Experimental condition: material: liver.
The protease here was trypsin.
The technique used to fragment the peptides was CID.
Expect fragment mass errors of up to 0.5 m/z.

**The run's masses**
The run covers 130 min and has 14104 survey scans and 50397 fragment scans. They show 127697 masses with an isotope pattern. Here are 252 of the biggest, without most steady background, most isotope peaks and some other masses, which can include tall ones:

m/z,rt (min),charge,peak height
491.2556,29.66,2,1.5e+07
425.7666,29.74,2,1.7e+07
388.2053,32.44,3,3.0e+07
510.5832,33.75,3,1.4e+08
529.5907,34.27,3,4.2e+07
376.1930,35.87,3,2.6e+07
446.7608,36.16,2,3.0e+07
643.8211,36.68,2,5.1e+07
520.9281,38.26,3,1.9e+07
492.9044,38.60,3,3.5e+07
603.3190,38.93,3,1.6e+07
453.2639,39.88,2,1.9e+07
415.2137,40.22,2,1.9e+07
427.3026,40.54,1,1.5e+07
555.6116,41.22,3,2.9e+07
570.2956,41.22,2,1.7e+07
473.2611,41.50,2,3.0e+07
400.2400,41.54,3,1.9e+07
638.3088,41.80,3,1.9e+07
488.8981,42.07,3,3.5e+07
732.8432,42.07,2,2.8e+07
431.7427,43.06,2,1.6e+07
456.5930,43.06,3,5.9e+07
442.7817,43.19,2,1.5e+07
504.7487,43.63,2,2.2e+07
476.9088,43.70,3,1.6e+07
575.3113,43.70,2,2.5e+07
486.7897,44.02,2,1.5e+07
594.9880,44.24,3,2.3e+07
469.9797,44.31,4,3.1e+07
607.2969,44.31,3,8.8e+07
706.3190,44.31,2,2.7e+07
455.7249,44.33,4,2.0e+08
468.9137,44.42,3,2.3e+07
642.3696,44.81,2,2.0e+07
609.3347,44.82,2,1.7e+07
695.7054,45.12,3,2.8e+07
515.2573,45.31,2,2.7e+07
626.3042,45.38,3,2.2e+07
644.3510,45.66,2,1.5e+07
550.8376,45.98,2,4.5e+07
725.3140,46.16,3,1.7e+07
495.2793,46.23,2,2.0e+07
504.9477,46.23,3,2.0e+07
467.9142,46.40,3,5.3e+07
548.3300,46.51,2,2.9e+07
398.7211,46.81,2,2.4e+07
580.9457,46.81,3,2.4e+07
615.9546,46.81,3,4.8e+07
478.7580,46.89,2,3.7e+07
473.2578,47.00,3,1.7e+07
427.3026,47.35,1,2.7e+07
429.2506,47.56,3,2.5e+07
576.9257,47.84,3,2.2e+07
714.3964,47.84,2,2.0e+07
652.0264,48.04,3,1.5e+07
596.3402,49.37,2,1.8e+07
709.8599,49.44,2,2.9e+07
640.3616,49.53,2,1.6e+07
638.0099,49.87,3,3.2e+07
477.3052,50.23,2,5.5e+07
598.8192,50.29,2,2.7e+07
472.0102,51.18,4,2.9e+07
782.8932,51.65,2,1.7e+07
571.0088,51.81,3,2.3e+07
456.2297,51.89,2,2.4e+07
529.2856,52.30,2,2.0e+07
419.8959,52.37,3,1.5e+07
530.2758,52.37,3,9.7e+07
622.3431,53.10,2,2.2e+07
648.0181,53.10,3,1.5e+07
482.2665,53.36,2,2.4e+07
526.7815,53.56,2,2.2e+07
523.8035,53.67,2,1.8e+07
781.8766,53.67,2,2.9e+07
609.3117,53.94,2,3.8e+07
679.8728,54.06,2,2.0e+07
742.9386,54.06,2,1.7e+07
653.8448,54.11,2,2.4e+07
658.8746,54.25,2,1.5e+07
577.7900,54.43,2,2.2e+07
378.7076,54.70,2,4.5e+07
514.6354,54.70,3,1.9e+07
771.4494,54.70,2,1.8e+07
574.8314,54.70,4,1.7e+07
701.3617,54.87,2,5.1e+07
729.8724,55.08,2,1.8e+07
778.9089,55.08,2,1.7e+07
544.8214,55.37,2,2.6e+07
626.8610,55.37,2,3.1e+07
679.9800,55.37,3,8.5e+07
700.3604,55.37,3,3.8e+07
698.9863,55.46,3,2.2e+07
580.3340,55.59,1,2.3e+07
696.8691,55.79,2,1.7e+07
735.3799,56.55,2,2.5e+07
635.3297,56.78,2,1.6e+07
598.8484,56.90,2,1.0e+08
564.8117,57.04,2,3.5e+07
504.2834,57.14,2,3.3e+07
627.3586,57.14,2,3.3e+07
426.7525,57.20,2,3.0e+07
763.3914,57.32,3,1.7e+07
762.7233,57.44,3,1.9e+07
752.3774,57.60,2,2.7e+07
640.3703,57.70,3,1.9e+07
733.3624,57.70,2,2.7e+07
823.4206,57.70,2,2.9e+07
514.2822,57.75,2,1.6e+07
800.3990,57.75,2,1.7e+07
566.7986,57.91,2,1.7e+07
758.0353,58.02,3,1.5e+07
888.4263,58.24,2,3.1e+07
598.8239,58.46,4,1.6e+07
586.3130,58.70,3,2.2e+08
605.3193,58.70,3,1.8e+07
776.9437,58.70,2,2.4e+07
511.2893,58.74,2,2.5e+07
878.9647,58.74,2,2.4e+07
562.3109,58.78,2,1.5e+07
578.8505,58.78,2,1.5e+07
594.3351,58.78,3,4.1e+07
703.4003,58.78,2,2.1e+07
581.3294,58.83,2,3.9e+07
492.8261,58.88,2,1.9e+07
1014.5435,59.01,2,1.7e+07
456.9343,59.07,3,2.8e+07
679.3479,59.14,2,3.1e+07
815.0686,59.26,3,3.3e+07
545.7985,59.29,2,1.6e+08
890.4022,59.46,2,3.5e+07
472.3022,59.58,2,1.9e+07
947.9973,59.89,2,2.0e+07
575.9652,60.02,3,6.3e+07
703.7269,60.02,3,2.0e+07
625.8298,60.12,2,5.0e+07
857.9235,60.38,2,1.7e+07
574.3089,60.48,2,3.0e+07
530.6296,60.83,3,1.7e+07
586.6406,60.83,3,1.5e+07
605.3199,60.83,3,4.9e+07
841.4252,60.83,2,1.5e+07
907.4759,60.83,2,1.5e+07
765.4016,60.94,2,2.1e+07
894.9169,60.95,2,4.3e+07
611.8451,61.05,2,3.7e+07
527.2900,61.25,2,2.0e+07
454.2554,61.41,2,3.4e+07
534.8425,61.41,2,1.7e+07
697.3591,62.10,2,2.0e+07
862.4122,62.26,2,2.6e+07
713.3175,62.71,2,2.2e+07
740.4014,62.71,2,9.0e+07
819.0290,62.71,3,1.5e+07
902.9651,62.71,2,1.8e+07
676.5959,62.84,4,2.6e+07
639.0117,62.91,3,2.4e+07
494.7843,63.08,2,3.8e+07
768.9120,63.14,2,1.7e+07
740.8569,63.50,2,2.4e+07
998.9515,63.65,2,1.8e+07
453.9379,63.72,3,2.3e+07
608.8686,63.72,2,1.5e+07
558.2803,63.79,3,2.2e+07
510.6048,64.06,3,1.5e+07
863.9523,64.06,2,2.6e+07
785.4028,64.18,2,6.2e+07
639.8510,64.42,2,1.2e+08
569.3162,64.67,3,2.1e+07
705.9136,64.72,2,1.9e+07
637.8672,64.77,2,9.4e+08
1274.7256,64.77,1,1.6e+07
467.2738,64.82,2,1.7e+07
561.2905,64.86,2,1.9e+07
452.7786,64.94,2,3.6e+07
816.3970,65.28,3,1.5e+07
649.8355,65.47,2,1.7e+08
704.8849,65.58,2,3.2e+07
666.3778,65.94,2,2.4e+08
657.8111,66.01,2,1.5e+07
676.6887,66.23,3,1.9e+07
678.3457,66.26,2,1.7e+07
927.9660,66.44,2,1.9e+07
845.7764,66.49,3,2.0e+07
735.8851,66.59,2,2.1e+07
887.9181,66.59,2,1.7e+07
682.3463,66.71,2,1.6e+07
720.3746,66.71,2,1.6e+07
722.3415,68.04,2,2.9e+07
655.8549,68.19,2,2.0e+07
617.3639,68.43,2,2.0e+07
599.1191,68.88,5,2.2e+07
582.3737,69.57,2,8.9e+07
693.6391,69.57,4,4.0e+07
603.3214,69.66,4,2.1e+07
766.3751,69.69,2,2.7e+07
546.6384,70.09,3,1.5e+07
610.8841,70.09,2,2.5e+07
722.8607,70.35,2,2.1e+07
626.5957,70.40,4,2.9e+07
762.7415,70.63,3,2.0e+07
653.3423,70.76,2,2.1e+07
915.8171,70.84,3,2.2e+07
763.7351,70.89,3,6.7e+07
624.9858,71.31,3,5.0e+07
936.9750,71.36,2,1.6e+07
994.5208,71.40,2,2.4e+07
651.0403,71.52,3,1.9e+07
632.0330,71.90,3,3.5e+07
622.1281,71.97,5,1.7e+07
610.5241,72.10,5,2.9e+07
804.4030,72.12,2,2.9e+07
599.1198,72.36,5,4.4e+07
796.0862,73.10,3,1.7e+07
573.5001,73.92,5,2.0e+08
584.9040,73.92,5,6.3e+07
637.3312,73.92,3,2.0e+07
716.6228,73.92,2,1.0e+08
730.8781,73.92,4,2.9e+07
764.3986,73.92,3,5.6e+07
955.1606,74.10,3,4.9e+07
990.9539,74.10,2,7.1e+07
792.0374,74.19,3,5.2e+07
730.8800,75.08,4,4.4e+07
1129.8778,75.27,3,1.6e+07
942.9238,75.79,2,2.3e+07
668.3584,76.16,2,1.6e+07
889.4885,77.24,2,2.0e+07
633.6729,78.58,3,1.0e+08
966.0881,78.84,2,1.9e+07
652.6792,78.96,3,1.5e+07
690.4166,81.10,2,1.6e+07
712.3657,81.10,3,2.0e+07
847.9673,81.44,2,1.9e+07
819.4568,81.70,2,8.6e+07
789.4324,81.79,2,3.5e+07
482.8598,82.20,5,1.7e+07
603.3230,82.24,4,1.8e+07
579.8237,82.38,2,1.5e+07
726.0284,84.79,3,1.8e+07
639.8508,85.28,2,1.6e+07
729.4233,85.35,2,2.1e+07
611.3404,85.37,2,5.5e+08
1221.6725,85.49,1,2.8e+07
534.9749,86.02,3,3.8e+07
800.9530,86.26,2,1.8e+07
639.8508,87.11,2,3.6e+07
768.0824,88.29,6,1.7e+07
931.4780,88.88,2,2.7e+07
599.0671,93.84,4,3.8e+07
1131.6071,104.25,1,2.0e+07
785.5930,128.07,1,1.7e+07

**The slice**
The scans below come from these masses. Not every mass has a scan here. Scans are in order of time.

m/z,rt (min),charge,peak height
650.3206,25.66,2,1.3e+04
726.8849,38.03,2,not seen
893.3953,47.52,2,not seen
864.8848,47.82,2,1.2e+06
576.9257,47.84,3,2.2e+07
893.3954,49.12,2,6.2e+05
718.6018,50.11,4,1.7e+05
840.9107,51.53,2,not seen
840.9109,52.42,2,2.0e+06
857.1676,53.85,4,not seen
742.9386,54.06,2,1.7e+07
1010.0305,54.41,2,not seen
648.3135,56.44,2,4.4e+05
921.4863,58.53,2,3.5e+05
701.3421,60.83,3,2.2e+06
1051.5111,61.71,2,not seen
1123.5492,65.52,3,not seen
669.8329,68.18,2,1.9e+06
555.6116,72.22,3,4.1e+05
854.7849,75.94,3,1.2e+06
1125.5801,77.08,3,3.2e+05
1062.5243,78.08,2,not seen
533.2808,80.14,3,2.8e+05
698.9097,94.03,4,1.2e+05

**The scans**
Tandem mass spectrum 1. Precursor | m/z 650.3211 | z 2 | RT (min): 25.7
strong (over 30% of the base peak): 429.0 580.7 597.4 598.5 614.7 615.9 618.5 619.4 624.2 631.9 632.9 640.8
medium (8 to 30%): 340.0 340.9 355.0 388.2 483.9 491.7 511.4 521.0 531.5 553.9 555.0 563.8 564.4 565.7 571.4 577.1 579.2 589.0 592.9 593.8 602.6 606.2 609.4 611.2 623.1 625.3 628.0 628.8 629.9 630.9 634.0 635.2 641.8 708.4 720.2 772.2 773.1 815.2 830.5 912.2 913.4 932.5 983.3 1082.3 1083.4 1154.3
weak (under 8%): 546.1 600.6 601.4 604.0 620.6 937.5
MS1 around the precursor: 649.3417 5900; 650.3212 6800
Annotation: no ion series assigned
Candidate: unknown

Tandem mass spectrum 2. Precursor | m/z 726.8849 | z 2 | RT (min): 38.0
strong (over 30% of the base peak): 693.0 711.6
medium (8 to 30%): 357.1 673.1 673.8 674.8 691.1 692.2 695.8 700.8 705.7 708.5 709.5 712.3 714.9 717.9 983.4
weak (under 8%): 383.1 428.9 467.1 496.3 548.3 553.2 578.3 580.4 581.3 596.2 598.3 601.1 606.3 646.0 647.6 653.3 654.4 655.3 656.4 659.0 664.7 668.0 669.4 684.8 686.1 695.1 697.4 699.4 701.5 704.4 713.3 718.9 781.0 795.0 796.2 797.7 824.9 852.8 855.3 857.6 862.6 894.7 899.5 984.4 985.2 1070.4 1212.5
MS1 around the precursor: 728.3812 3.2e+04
Annotation:
* 717.9 = precursor-H2O++
* 357.1 = b3+
* 983.4 = y9+
* 984.4 = y9+ isotope
* 855.3 = y7+
* 1070.4 = b10+
* 580.4 = b6-H2O+
* 598.3 = b6+
* 383.1 = y3+
* 496.3 = y4+
Candidate: (+57.02)-LADIGAC(+57.02)AQIVHK - long shot

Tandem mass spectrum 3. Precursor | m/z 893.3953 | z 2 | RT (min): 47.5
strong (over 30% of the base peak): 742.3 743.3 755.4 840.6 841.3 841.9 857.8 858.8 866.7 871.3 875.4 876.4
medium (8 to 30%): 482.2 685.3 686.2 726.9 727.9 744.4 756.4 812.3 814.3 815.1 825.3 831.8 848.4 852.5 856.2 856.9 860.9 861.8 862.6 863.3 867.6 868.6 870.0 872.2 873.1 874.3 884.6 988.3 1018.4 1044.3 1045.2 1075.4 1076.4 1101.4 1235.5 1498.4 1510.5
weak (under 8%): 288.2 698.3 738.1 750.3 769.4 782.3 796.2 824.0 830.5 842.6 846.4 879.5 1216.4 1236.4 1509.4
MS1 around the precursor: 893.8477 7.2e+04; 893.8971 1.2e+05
Annotation:
* 742.3 = y5+
* 755.4 = y12++
* 871.3 = y6+
* 743.3 = y5+ isotope
* 726.9 = y11++
* 872.2 = y6+ isotope
* 1018.4 = y7+
* 1075.4 = y8+
* 1044.3 = b9+
* 482.2 = y3+
* 1076.4 = y8+ isotope
* 1498.4 = b12+
* 1235.5 = y9+
* 1510.5 = y12+ isotope
* 1045.2 = b9+ isotope
* 1509.4 = y12+
* 1236.4 = y9+ isotope
* 698.3 = y10++
* 750.3 = b7-H2O+
* 288.2 = y2+
Candidate: YIGGC(+57.02)C(+57.02)GFEPYH(+57.02)IR - likely

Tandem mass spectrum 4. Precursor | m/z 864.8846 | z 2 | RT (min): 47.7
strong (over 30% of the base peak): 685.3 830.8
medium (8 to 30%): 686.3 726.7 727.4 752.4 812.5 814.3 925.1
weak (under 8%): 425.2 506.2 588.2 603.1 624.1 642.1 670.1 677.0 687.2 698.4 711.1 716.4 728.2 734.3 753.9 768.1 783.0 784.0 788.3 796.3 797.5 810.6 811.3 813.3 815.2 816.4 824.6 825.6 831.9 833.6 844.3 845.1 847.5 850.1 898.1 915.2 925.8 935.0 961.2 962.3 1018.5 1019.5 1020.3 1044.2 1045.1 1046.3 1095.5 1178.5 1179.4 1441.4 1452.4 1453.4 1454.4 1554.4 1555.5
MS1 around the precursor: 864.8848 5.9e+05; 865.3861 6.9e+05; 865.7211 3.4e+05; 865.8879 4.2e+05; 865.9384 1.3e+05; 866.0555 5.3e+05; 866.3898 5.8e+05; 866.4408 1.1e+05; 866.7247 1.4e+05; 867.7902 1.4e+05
Annotation:
* 685.3 = y5+
* 726.7 = y12++
* 686.3 = y5+ isotope
* 814.3 = y6+
* 1018.5 = y8+
* 1044.2 = b9+
* 425.2 = y3+
* 1178.5 = y9+
* 698.4 = y11++
* 1019.5 = y8+ isotope
* 1452.4 = y12+
* 1045.1 = b9+ isotope
* 815.2 = y6+ isotope
* 1179.4 = y9+ isotope
* 796.3 = y6-H2O+
* 1554.4 = b13+
* 1453.4 = y12+ isotope
* 588.2 = y4+
* 768.1 = b7+
Candidate: YIGGC(+57.02)C(+57.02)GFEPYHIR - near certain

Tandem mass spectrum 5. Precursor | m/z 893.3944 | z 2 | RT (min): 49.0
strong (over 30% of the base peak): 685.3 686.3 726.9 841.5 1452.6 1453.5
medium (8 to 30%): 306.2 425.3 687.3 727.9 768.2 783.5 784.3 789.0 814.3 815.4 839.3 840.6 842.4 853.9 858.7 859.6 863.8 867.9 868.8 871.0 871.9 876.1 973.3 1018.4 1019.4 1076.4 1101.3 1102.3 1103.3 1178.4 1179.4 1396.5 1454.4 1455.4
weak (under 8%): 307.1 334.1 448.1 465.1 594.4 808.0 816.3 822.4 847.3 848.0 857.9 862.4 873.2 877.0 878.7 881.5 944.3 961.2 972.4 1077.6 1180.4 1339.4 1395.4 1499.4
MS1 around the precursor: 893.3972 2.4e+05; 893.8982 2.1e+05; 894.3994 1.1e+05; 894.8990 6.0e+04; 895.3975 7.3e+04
Compared with scan 4, this peptide measures about 57.02 Da heavier. The peaks in common include that scan's y3+, y5+, y6+, y8+, y9+, y12+ and y12++. Shifted by that mass: scan 4's b9+ to 1101.3.
Annotation:
* 685.3 = y5+
* 686.3 = y5+ isotope
* 726.9 = y12++
* 1452.6 = y12+
* 1453.5 = y12+ isotope
* 814.3 = y6+
* 306.2 = a2+
* 1101.3 = b9+
* 783.5 = y13++
* 1018.4 = y8+
* 1102.3 = b9+ isotope
* 425.3 = y3+
* 1019.4 = y8+ isotope
* 1178.4 = y9+
* 1179.4 = y9+ isotope
* 768.2 = b6+
* 448.1 = b4+
* 334.1 = b2+
* 972.4 = b8+
* 1395.4 = y11+
Candidate: (+57.02)-YIGGC(+57.02)C(+57.02)GFEPYHIR - very likely

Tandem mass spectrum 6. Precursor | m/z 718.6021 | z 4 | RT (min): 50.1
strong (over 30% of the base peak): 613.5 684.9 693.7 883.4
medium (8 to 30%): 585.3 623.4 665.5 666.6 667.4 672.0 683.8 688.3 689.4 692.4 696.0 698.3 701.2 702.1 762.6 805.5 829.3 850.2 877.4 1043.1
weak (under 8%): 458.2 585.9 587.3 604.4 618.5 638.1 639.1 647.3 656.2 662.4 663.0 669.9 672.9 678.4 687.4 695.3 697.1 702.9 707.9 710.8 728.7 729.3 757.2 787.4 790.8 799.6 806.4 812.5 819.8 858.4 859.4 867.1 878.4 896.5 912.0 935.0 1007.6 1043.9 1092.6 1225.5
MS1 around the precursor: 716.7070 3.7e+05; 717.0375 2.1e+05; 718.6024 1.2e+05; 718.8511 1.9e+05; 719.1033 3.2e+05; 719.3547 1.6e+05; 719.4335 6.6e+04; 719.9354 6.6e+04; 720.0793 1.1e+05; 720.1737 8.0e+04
Annotation:
* 696.0 = b17+++
* 688.3 = y6+
* 692.4 = y18+++
* 672.0 = b16+++
* 829.3 = b21+++
* 585.3 = b14+++
* 762.6 = b19+++
* 877.4 = b14++ or y22+++
* 805.5 = b20+++
* 1043.1 = b17++
* 819.8 = b13++
* 587.3 = y5+
* 458.2 = y4+
* 787.4 = y7+
* 1007.6 = b16++
* 858.4 = y8+
Candidate: (+57.02)-KGYFEDRRPSANC(+57.02)DPYAVTEAIVR - toss-up; KGYFE(+57.02)DRRPSANC(+57.02)DPYAVTEAIVR - long shot; KGYFED(+57.02)RRPSANC(+57.02)DPYAVTEAIVR - long shot

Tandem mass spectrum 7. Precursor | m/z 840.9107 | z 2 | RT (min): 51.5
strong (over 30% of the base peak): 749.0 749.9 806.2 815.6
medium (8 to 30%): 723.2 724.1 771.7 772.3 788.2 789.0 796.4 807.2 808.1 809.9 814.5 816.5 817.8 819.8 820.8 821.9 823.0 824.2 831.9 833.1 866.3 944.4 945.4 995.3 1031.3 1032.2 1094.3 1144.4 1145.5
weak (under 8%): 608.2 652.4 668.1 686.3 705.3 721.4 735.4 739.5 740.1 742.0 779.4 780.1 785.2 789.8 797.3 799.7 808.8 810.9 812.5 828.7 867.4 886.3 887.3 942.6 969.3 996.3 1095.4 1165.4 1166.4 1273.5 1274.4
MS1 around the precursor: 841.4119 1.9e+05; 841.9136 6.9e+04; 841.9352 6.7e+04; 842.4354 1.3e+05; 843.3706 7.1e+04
Annotation:
* 749.0 = y13++
* 815.6 = b8+
* 1031.3 = b10-H2O+
* 816.5 = b8+ isotope
* 1032.2 = b10-H2O+ isotope
* 995.3 = y8+
* 1094.3 = y9+
* 866.3 = y7+
* 831.9 = precursor-H2O++
* 779.4 = y6+
* 686.3 = b7+
* 1165.4 = y10+
* 1166.4 = y10+ isotope
* 867.4 = y7+ isotope
* 1095.4 = y9+ isotope
* 996.3 = y8+ isotope
Candidate: IAPSFAVESM(+15.99)ED(+57.02)ALK - long shot; IAPSFAVESM(+15.99)E(+57.02)DALK - long shot

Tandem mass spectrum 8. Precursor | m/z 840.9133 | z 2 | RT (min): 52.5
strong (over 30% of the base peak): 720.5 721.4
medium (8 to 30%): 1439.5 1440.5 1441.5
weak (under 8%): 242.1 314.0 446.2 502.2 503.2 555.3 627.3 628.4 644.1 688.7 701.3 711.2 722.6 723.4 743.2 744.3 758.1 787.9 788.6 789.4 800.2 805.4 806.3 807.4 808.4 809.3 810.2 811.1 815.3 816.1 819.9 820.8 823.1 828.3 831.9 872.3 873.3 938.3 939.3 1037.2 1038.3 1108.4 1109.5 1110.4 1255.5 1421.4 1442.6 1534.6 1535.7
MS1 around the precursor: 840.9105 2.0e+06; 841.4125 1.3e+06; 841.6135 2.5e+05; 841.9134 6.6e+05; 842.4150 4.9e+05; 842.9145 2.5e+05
Annotation:
* 720.5 = y13++
* 1439.5 = y13+
* 938.3 = y8+
* 809.3 = y7+
* 1037.2 = y9+
* 939.3 = y8+ isotope
* 831.9 = precursor-H2O++
* 1534.6 = b14+
* 872.3 = b8+
* 1108.4 = y10+
* 743.2 = b7+
* 1535.7 = b14+ isotope
* 810.2 = y7+ isotope
* 1038.3 = y9+ isotope
* 873.3 = b8+ isotope
Candidate: (+57.02)-IAPSFAVESM(+15.99)EDALK - likely

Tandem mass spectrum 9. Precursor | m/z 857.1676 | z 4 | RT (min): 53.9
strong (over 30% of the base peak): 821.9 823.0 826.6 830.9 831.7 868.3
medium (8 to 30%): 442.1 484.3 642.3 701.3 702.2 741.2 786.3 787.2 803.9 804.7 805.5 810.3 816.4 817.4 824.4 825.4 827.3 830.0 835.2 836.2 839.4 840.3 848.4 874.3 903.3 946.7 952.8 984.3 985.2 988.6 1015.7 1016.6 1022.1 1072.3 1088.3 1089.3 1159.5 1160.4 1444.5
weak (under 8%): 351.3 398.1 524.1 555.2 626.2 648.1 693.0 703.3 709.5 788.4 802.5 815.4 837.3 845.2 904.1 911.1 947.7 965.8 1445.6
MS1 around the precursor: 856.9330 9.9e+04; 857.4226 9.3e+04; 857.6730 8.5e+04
Annotation:
* 821.9 = b17-H2O++
* 826.6 = y14++
* 830.9 = b17++
* 701.3 = y6+
* 903.3 = y8+
* 786.3 = b8+
* 442.1 = b9++
* 702.2 = y6+ isotope
* 484.3 = b5+
* 802.5 = y7+
* 709.5 = b14++
* 351.3 = y6++
* 904.1 = y8+ isotope
Candidate: SAVLISSKPGC(+57.02)FVAGADINM(+57.02)LSSC(+57.02)TTPQEATR - long shot

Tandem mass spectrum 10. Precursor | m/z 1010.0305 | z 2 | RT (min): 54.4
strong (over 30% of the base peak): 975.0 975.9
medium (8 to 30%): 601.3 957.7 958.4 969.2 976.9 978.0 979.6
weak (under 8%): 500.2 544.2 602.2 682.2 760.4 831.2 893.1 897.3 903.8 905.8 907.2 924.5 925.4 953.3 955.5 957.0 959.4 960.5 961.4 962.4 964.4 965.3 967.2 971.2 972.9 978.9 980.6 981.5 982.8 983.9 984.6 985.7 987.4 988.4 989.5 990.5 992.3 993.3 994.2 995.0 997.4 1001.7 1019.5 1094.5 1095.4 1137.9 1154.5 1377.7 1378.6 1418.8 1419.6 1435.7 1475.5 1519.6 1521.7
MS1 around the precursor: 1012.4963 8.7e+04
Annotation: no ion series assigned
Candidate: no peptide assigned

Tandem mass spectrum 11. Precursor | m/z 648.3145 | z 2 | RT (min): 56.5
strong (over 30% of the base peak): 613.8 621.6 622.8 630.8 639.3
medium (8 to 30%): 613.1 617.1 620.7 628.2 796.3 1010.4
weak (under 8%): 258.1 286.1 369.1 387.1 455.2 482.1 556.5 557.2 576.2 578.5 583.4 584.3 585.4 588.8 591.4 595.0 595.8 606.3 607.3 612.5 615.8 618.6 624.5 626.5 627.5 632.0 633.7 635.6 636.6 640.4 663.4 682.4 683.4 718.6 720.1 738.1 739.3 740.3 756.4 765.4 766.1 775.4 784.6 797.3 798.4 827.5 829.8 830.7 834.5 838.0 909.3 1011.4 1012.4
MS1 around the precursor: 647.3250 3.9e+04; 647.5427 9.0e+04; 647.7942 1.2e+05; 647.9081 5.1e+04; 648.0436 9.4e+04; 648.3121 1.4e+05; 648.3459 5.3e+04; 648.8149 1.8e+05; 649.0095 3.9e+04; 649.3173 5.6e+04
Annotation:
* 639.3 = precursor-H2O++
* 796.3 = y6+
* 1010.4 = y8+
* 482.1 = b4-H2O+
* 797.3 = y6+ isotope
* 576.2 = y4+
* 1011.4 = y8+ isotope
* 739.3 = y5+
* 369.1 = b3-H2O+
* 387.1 = b3+
* 557.2 = b5+
* 909.3 = y7+
* 740.3 = y5+ isotope
* 286.1 = b2+
Candidate: (+57.02)-PMTLGYWNTR - long shot

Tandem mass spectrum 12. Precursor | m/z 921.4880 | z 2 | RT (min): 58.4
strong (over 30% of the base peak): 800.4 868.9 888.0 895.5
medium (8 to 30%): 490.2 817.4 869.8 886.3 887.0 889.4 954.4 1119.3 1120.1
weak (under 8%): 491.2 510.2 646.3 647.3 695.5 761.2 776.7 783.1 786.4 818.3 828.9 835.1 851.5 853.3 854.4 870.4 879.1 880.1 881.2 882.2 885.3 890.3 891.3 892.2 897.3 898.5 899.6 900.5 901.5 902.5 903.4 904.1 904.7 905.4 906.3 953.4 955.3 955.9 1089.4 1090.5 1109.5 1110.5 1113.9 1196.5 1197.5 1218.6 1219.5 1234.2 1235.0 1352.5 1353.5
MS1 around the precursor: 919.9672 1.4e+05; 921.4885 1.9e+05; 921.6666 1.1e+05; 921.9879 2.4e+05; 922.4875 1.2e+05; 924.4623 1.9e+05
Annotation:
* 800.4 = y15++
* 889.4 = y8+
* 490.2 = y4+
* 890.3 = y8+ isotope
* 1352.5 = b13+
* 1353.5 = b13+ isotope
* 646.3 = y6+
* 1196.5 = b11+
* 1218.6 = y11+
* 953.4 = b9+
* 1089.4 = y10+
* 1197.5 = b11+ isotope
* 761.2 = y7+
* 1090.5 = y10+ isotope
* 1219.5 = y11+ isotope
* 647.3 = y6+ isotope
Candidate: (+57.02)-ADPLGLEAEKDGVPVFK - long shot; AD(+57.02)PLGLEAEKDGVPVFK - long shot

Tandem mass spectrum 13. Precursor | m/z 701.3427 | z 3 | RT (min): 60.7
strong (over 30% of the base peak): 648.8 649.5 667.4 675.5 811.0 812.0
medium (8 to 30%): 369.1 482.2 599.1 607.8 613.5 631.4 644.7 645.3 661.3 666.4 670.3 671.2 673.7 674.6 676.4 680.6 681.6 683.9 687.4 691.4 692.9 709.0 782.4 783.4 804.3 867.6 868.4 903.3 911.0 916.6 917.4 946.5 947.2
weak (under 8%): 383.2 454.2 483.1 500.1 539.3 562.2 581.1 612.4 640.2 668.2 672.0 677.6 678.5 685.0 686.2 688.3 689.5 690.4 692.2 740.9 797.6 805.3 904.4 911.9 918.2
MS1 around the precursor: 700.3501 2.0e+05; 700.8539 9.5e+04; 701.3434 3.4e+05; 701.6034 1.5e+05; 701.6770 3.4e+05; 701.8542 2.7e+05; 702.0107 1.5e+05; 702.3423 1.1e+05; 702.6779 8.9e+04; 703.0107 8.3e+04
Annotation:
* 811.0 = y14++
* 867.6 = y15++
* 482.2 = b5+
* 782.4 = y13++
* 917.4 = y8+
* 709.0 = y12++
* 369.1 = b4+
* 483.1 = b5+ isotope
* 918.2 = y8+ isotope
* 539.3 = b6+
Candidate: GLVVLGFPC(+57.02)NQFGHQEN(+0.98)GK - toss-up

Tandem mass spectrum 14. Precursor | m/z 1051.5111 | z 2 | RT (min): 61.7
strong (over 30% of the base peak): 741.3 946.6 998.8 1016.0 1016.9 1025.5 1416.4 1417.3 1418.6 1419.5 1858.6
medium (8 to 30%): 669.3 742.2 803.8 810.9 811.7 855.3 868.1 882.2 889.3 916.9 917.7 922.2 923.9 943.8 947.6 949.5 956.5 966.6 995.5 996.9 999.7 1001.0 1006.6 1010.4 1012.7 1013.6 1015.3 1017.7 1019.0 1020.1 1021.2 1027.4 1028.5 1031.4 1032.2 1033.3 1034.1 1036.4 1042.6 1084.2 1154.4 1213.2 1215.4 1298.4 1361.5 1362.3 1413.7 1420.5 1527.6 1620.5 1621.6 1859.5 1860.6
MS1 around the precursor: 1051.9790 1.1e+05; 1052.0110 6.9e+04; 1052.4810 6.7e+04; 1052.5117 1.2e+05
Annotation: no ion series assigned
Candidate: no peptide assigned

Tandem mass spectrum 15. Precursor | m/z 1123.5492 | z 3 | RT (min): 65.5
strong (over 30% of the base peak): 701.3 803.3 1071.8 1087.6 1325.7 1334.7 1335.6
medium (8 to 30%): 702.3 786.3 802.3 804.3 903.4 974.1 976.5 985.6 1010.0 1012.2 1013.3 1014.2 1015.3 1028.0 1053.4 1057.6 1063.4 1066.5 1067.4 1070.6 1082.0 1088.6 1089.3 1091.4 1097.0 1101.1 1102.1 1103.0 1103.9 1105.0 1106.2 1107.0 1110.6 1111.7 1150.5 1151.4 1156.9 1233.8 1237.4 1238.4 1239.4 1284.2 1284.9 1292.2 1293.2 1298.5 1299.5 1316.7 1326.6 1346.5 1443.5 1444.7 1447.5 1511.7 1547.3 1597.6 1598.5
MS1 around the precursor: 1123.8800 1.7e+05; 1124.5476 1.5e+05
Annotation:
* 701.3 = y6+
* 1334.7 = b26++
* 1325.7 = b26-H2O++
* 802.3 = y7+
* 702.3 = y6+ isotope
* 1292.2 = y24++
* 1233.8 = b24++
* 1237.4 = y11+
* 1150.5 = y10+
* 1057.6 = b21-H2O++
* 903.4 = y8+
* 1284.2 = b25++
* 1547.3 = b30++ or y29-H2O++
* 1511.7 = b29++
* 1101.1 = b22-H2O++
* 1010.0 = b20++
* 1238.4 = y11+ isotope
* 1012.2 = y19++
* 1151.4 = y10+ isotope
* 976.5 = y18++
* 1063.4 = y9+
* 1066.5 = b21++
* 1597.6 = b31++
Candidate: SAVLISSKPGC(+57.02)FVAGADINMLSSC(+57.02)TTPQEATR - very likely

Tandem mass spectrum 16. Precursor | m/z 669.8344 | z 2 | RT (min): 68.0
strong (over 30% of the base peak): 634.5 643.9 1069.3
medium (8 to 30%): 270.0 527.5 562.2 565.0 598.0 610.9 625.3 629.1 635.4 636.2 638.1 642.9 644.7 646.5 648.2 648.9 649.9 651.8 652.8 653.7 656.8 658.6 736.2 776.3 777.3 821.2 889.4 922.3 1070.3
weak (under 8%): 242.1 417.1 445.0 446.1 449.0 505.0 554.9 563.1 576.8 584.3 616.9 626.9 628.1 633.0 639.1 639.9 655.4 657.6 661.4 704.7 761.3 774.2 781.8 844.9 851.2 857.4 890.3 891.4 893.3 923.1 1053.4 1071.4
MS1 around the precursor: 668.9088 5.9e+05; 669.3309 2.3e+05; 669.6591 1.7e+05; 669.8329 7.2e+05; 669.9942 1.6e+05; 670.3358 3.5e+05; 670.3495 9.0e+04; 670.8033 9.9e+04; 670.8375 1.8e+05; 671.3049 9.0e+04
Annotation:
* 1069.3 = y9+
* 1070.3 = y9+ isotope
* 270.0 = b2+
* 922.3 = y8+
* 736.2 = y6+
* 565.0 = y4+
* 242.1 = a2+
* 893.3 = a8+
* 417.1 = b3+
* 851.2 = y7+
* 923.1 = y8+ isotope
* 774.2 = b7+
Candidate: (+57.02)-IVFADGNFWGR - toss-up

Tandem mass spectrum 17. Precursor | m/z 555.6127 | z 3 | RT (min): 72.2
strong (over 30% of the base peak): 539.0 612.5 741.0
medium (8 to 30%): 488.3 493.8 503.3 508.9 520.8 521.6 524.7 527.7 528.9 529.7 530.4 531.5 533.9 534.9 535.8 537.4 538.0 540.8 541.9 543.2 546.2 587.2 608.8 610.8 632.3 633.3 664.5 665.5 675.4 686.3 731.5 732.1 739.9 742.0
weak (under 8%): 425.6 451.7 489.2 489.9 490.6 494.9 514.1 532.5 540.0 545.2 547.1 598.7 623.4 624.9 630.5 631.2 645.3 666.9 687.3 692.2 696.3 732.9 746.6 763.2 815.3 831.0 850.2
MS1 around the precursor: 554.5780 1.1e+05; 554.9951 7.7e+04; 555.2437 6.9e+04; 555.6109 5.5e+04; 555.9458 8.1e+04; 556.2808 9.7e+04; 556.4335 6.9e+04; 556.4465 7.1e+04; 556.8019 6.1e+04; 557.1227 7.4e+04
Annotation:
* 741.0 = y13++
* 632.3 = y5+
* 633.3 = y5+ isotope
* 503.3 = y4+
* 587.2 = b6+
* 686.3 = b7+
* 763.2 = y6+
Candidate: IAPSFAVESMED(+57.02)ALK - toss-up; IAPSFAVESME(+57.02)DALK - long shot; IAPSFAVESMEDALK(+57.02) - long shot

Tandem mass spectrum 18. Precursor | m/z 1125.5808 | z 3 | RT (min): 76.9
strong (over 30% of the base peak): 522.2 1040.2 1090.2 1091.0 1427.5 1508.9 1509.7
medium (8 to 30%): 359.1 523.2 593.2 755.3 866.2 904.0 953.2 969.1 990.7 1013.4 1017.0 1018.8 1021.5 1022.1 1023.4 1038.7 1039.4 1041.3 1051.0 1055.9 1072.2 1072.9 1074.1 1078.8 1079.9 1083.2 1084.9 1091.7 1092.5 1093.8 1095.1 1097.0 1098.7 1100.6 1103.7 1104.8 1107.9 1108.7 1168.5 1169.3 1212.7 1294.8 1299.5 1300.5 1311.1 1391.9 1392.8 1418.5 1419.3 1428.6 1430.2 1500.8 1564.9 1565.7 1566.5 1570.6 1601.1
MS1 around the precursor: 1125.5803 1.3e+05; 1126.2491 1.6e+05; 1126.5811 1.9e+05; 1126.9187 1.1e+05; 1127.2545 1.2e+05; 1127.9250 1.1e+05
Annotation:
* 1427.5 = b29++
* 1508.9 = b30++
* 522.2 = y4+
* 1040.2 = y10+
* 1565.7 = b31++
* 1038.7 = b21++
* 1391.9 = b28++
* 1098.7 = y21++
* 1168.5 = y11+
* 755.3 = b8+
* 1311.1 = y25++
* 1299.5 = y12+
* 523.2 = y4+ isotope
* 1095.1 = b22-H2O++
* 953.2 = y9+
* 359.1 = y3+
* 1023.4 = y10-NH3+
* 593.2 = y5+
* 1041.3 = y10+ isotope
* 1169.3 = y11+ isotope
Candidate: (+57.02)-AALSAGKVPPETIDSVIVGNVMQSSSDAAYLAR - long shot

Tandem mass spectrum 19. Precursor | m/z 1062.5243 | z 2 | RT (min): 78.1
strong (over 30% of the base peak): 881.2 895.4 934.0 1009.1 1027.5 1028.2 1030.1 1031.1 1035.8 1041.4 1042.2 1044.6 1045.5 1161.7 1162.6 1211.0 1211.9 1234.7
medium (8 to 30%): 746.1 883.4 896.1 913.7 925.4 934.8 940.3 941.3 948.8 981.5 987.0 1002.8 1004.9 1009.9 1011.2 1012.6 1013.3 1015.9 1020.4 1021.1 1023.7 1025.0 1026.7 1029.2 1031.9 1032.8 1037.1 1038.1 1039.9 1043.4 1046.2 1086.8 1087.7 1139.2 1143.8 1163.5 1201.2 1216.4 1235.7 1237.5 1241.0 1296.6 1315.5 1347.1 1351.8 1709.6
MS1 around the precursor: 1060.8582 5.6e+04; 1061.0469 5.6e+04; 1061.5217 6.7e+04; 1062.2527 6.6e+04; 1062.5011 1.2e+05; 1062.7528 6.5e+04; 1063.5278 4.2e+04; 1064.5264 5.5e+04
Annotation:
* 934.0 = y15++
Candidate: (+57.02)-SLPADILYEDQQC(+57.02)LVFR - long shot

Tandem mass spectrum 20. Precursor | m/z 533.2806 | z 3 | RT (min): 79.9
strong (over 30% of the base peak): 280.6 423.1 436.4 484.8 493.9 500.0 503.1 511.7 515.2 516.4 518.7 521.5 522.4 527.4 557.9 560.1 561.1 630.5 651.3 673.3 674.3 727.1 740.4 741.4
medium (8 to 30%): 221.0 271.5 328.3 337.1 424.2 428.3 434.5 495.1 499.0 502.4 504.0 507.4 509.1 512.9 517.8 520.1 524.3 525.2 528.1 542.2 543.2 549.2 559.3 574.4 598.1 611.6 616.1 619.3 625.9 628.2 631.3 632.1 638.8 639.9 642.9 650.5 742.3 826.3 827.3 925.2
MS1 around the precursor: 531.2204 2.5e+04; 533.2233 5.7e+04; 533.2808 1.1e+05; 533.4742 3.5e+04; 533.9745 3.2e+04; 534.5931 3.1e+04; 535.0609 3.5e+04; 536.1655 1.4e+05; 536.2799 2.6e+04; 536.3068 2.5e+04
Annotation:
* 527.4 = precursor-H2O+++
* 560.1 = y4+
* 423.1 = y3+
* 436.4 = y7++
* 557.9 = y9++
* 493.9 = y8++
* 651.3 = y10++
* 727.1 = b5+
* 673.3 = y5+
* 543.2 = y4-NH3+
* 826.3 = b6+
* 520.1 = b8++
* 424.2 = y3+ isotope
* 925.2 = b7+
* 542.2 = y4-H2O+
* 638.8 = b10++
Candidate: (-17.03)-QWWKDVVLHTFR - near certain

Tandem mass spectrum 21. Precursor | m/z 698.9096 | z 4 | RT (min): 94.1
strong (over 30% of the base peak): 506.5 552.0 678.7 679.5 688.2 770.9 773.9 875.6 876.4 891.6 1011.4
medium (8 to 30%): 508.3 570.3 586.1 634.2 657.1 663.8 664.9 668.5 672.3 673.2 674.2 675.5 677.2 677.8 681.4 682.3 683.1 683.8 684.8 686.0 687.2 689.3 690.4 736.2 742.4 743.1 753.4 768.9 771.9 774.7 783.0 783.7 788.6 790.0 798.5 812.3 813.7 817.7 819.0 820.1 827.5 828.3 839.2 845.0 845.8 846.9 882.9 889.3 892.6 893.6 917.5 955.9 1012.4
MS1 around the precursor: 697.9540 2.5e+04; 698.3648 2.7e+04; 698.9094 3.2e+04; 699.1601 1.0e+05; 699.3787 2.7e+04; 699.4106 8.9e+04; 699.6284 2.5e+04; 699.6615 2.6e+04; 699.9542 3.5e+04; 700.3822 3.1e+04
Annotation: no ion series assigned
Candidate: no reliable match

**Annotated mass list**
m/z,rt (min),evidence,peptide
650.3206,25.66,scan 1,unknown
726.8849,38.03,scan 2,(+57.02)-LADIGAC(+57.02)AQIVHK (only a guess)
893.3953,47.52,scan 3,YIGGC(+57.02)C(+57.02)GFEPYH(+57.02)IR (uncertain)
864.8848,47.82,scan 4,YIGGC(+57.02)C(+57.02)GFEPYHIR
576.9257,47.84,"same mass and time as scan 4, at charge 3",YIGGC(+57.02)C(+57.02)GFEPYHIR
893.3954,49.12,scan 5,(+57.02)-YIGGC(+57.02)C(+57.02)GFEPYHIR
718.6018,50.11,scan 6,(+57.02)-KGYFEDRRPSANC(+57.02)DPYAVTEAIVR (only a guess)
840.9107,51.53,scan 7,IAPSFAVESM(+15.99)ED(+57.02)ALK (only a guess)
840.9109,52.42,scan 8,(+57.02)-IAPSFAVESM(+15.99)EDALK (uncertain)
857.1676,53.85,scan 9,SAVLISSKPGC(+57.02)FVAGADINM(+57.02)LSSC(+57.02)TTPQEATR (only a guess)
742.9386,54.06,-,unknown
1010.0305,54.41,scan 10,unknown
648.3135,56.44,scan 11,(+57.02)-PMTLGYWNTR (only a guess)
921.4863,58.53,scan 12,(+57.02)-ADPLGLEAEKDGVPVFK (only a guess)
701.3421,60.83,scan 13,GLVVLGFPC(+57.02)NQFGHQEN(+0.98)GK (only a guess)
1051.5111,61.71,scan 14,unknown
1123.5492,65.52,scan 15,SAVLISSKPGC(+57.02)FVAGADINMLSSC(+57.02)TTPQEATR
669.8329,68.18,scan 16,(+57.02)-IVFADGNFWGR (only a guess)
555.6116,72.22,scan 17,IAPSFAVESMED(+57.02)ALK (only a guess)
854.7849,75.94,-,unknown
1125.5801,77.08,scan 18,(+57.02)-AALSAGKVPPETIDSVIVGNVMQSSSDAAYLAR (only a guess)
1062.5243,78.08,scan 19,(+57.02)-SLPADILYEDQQC(+57.02)LVFR (only a guess)
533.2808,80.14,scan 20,(-17.03)-QWWKDVVLHTFR
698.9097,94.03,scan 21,unknown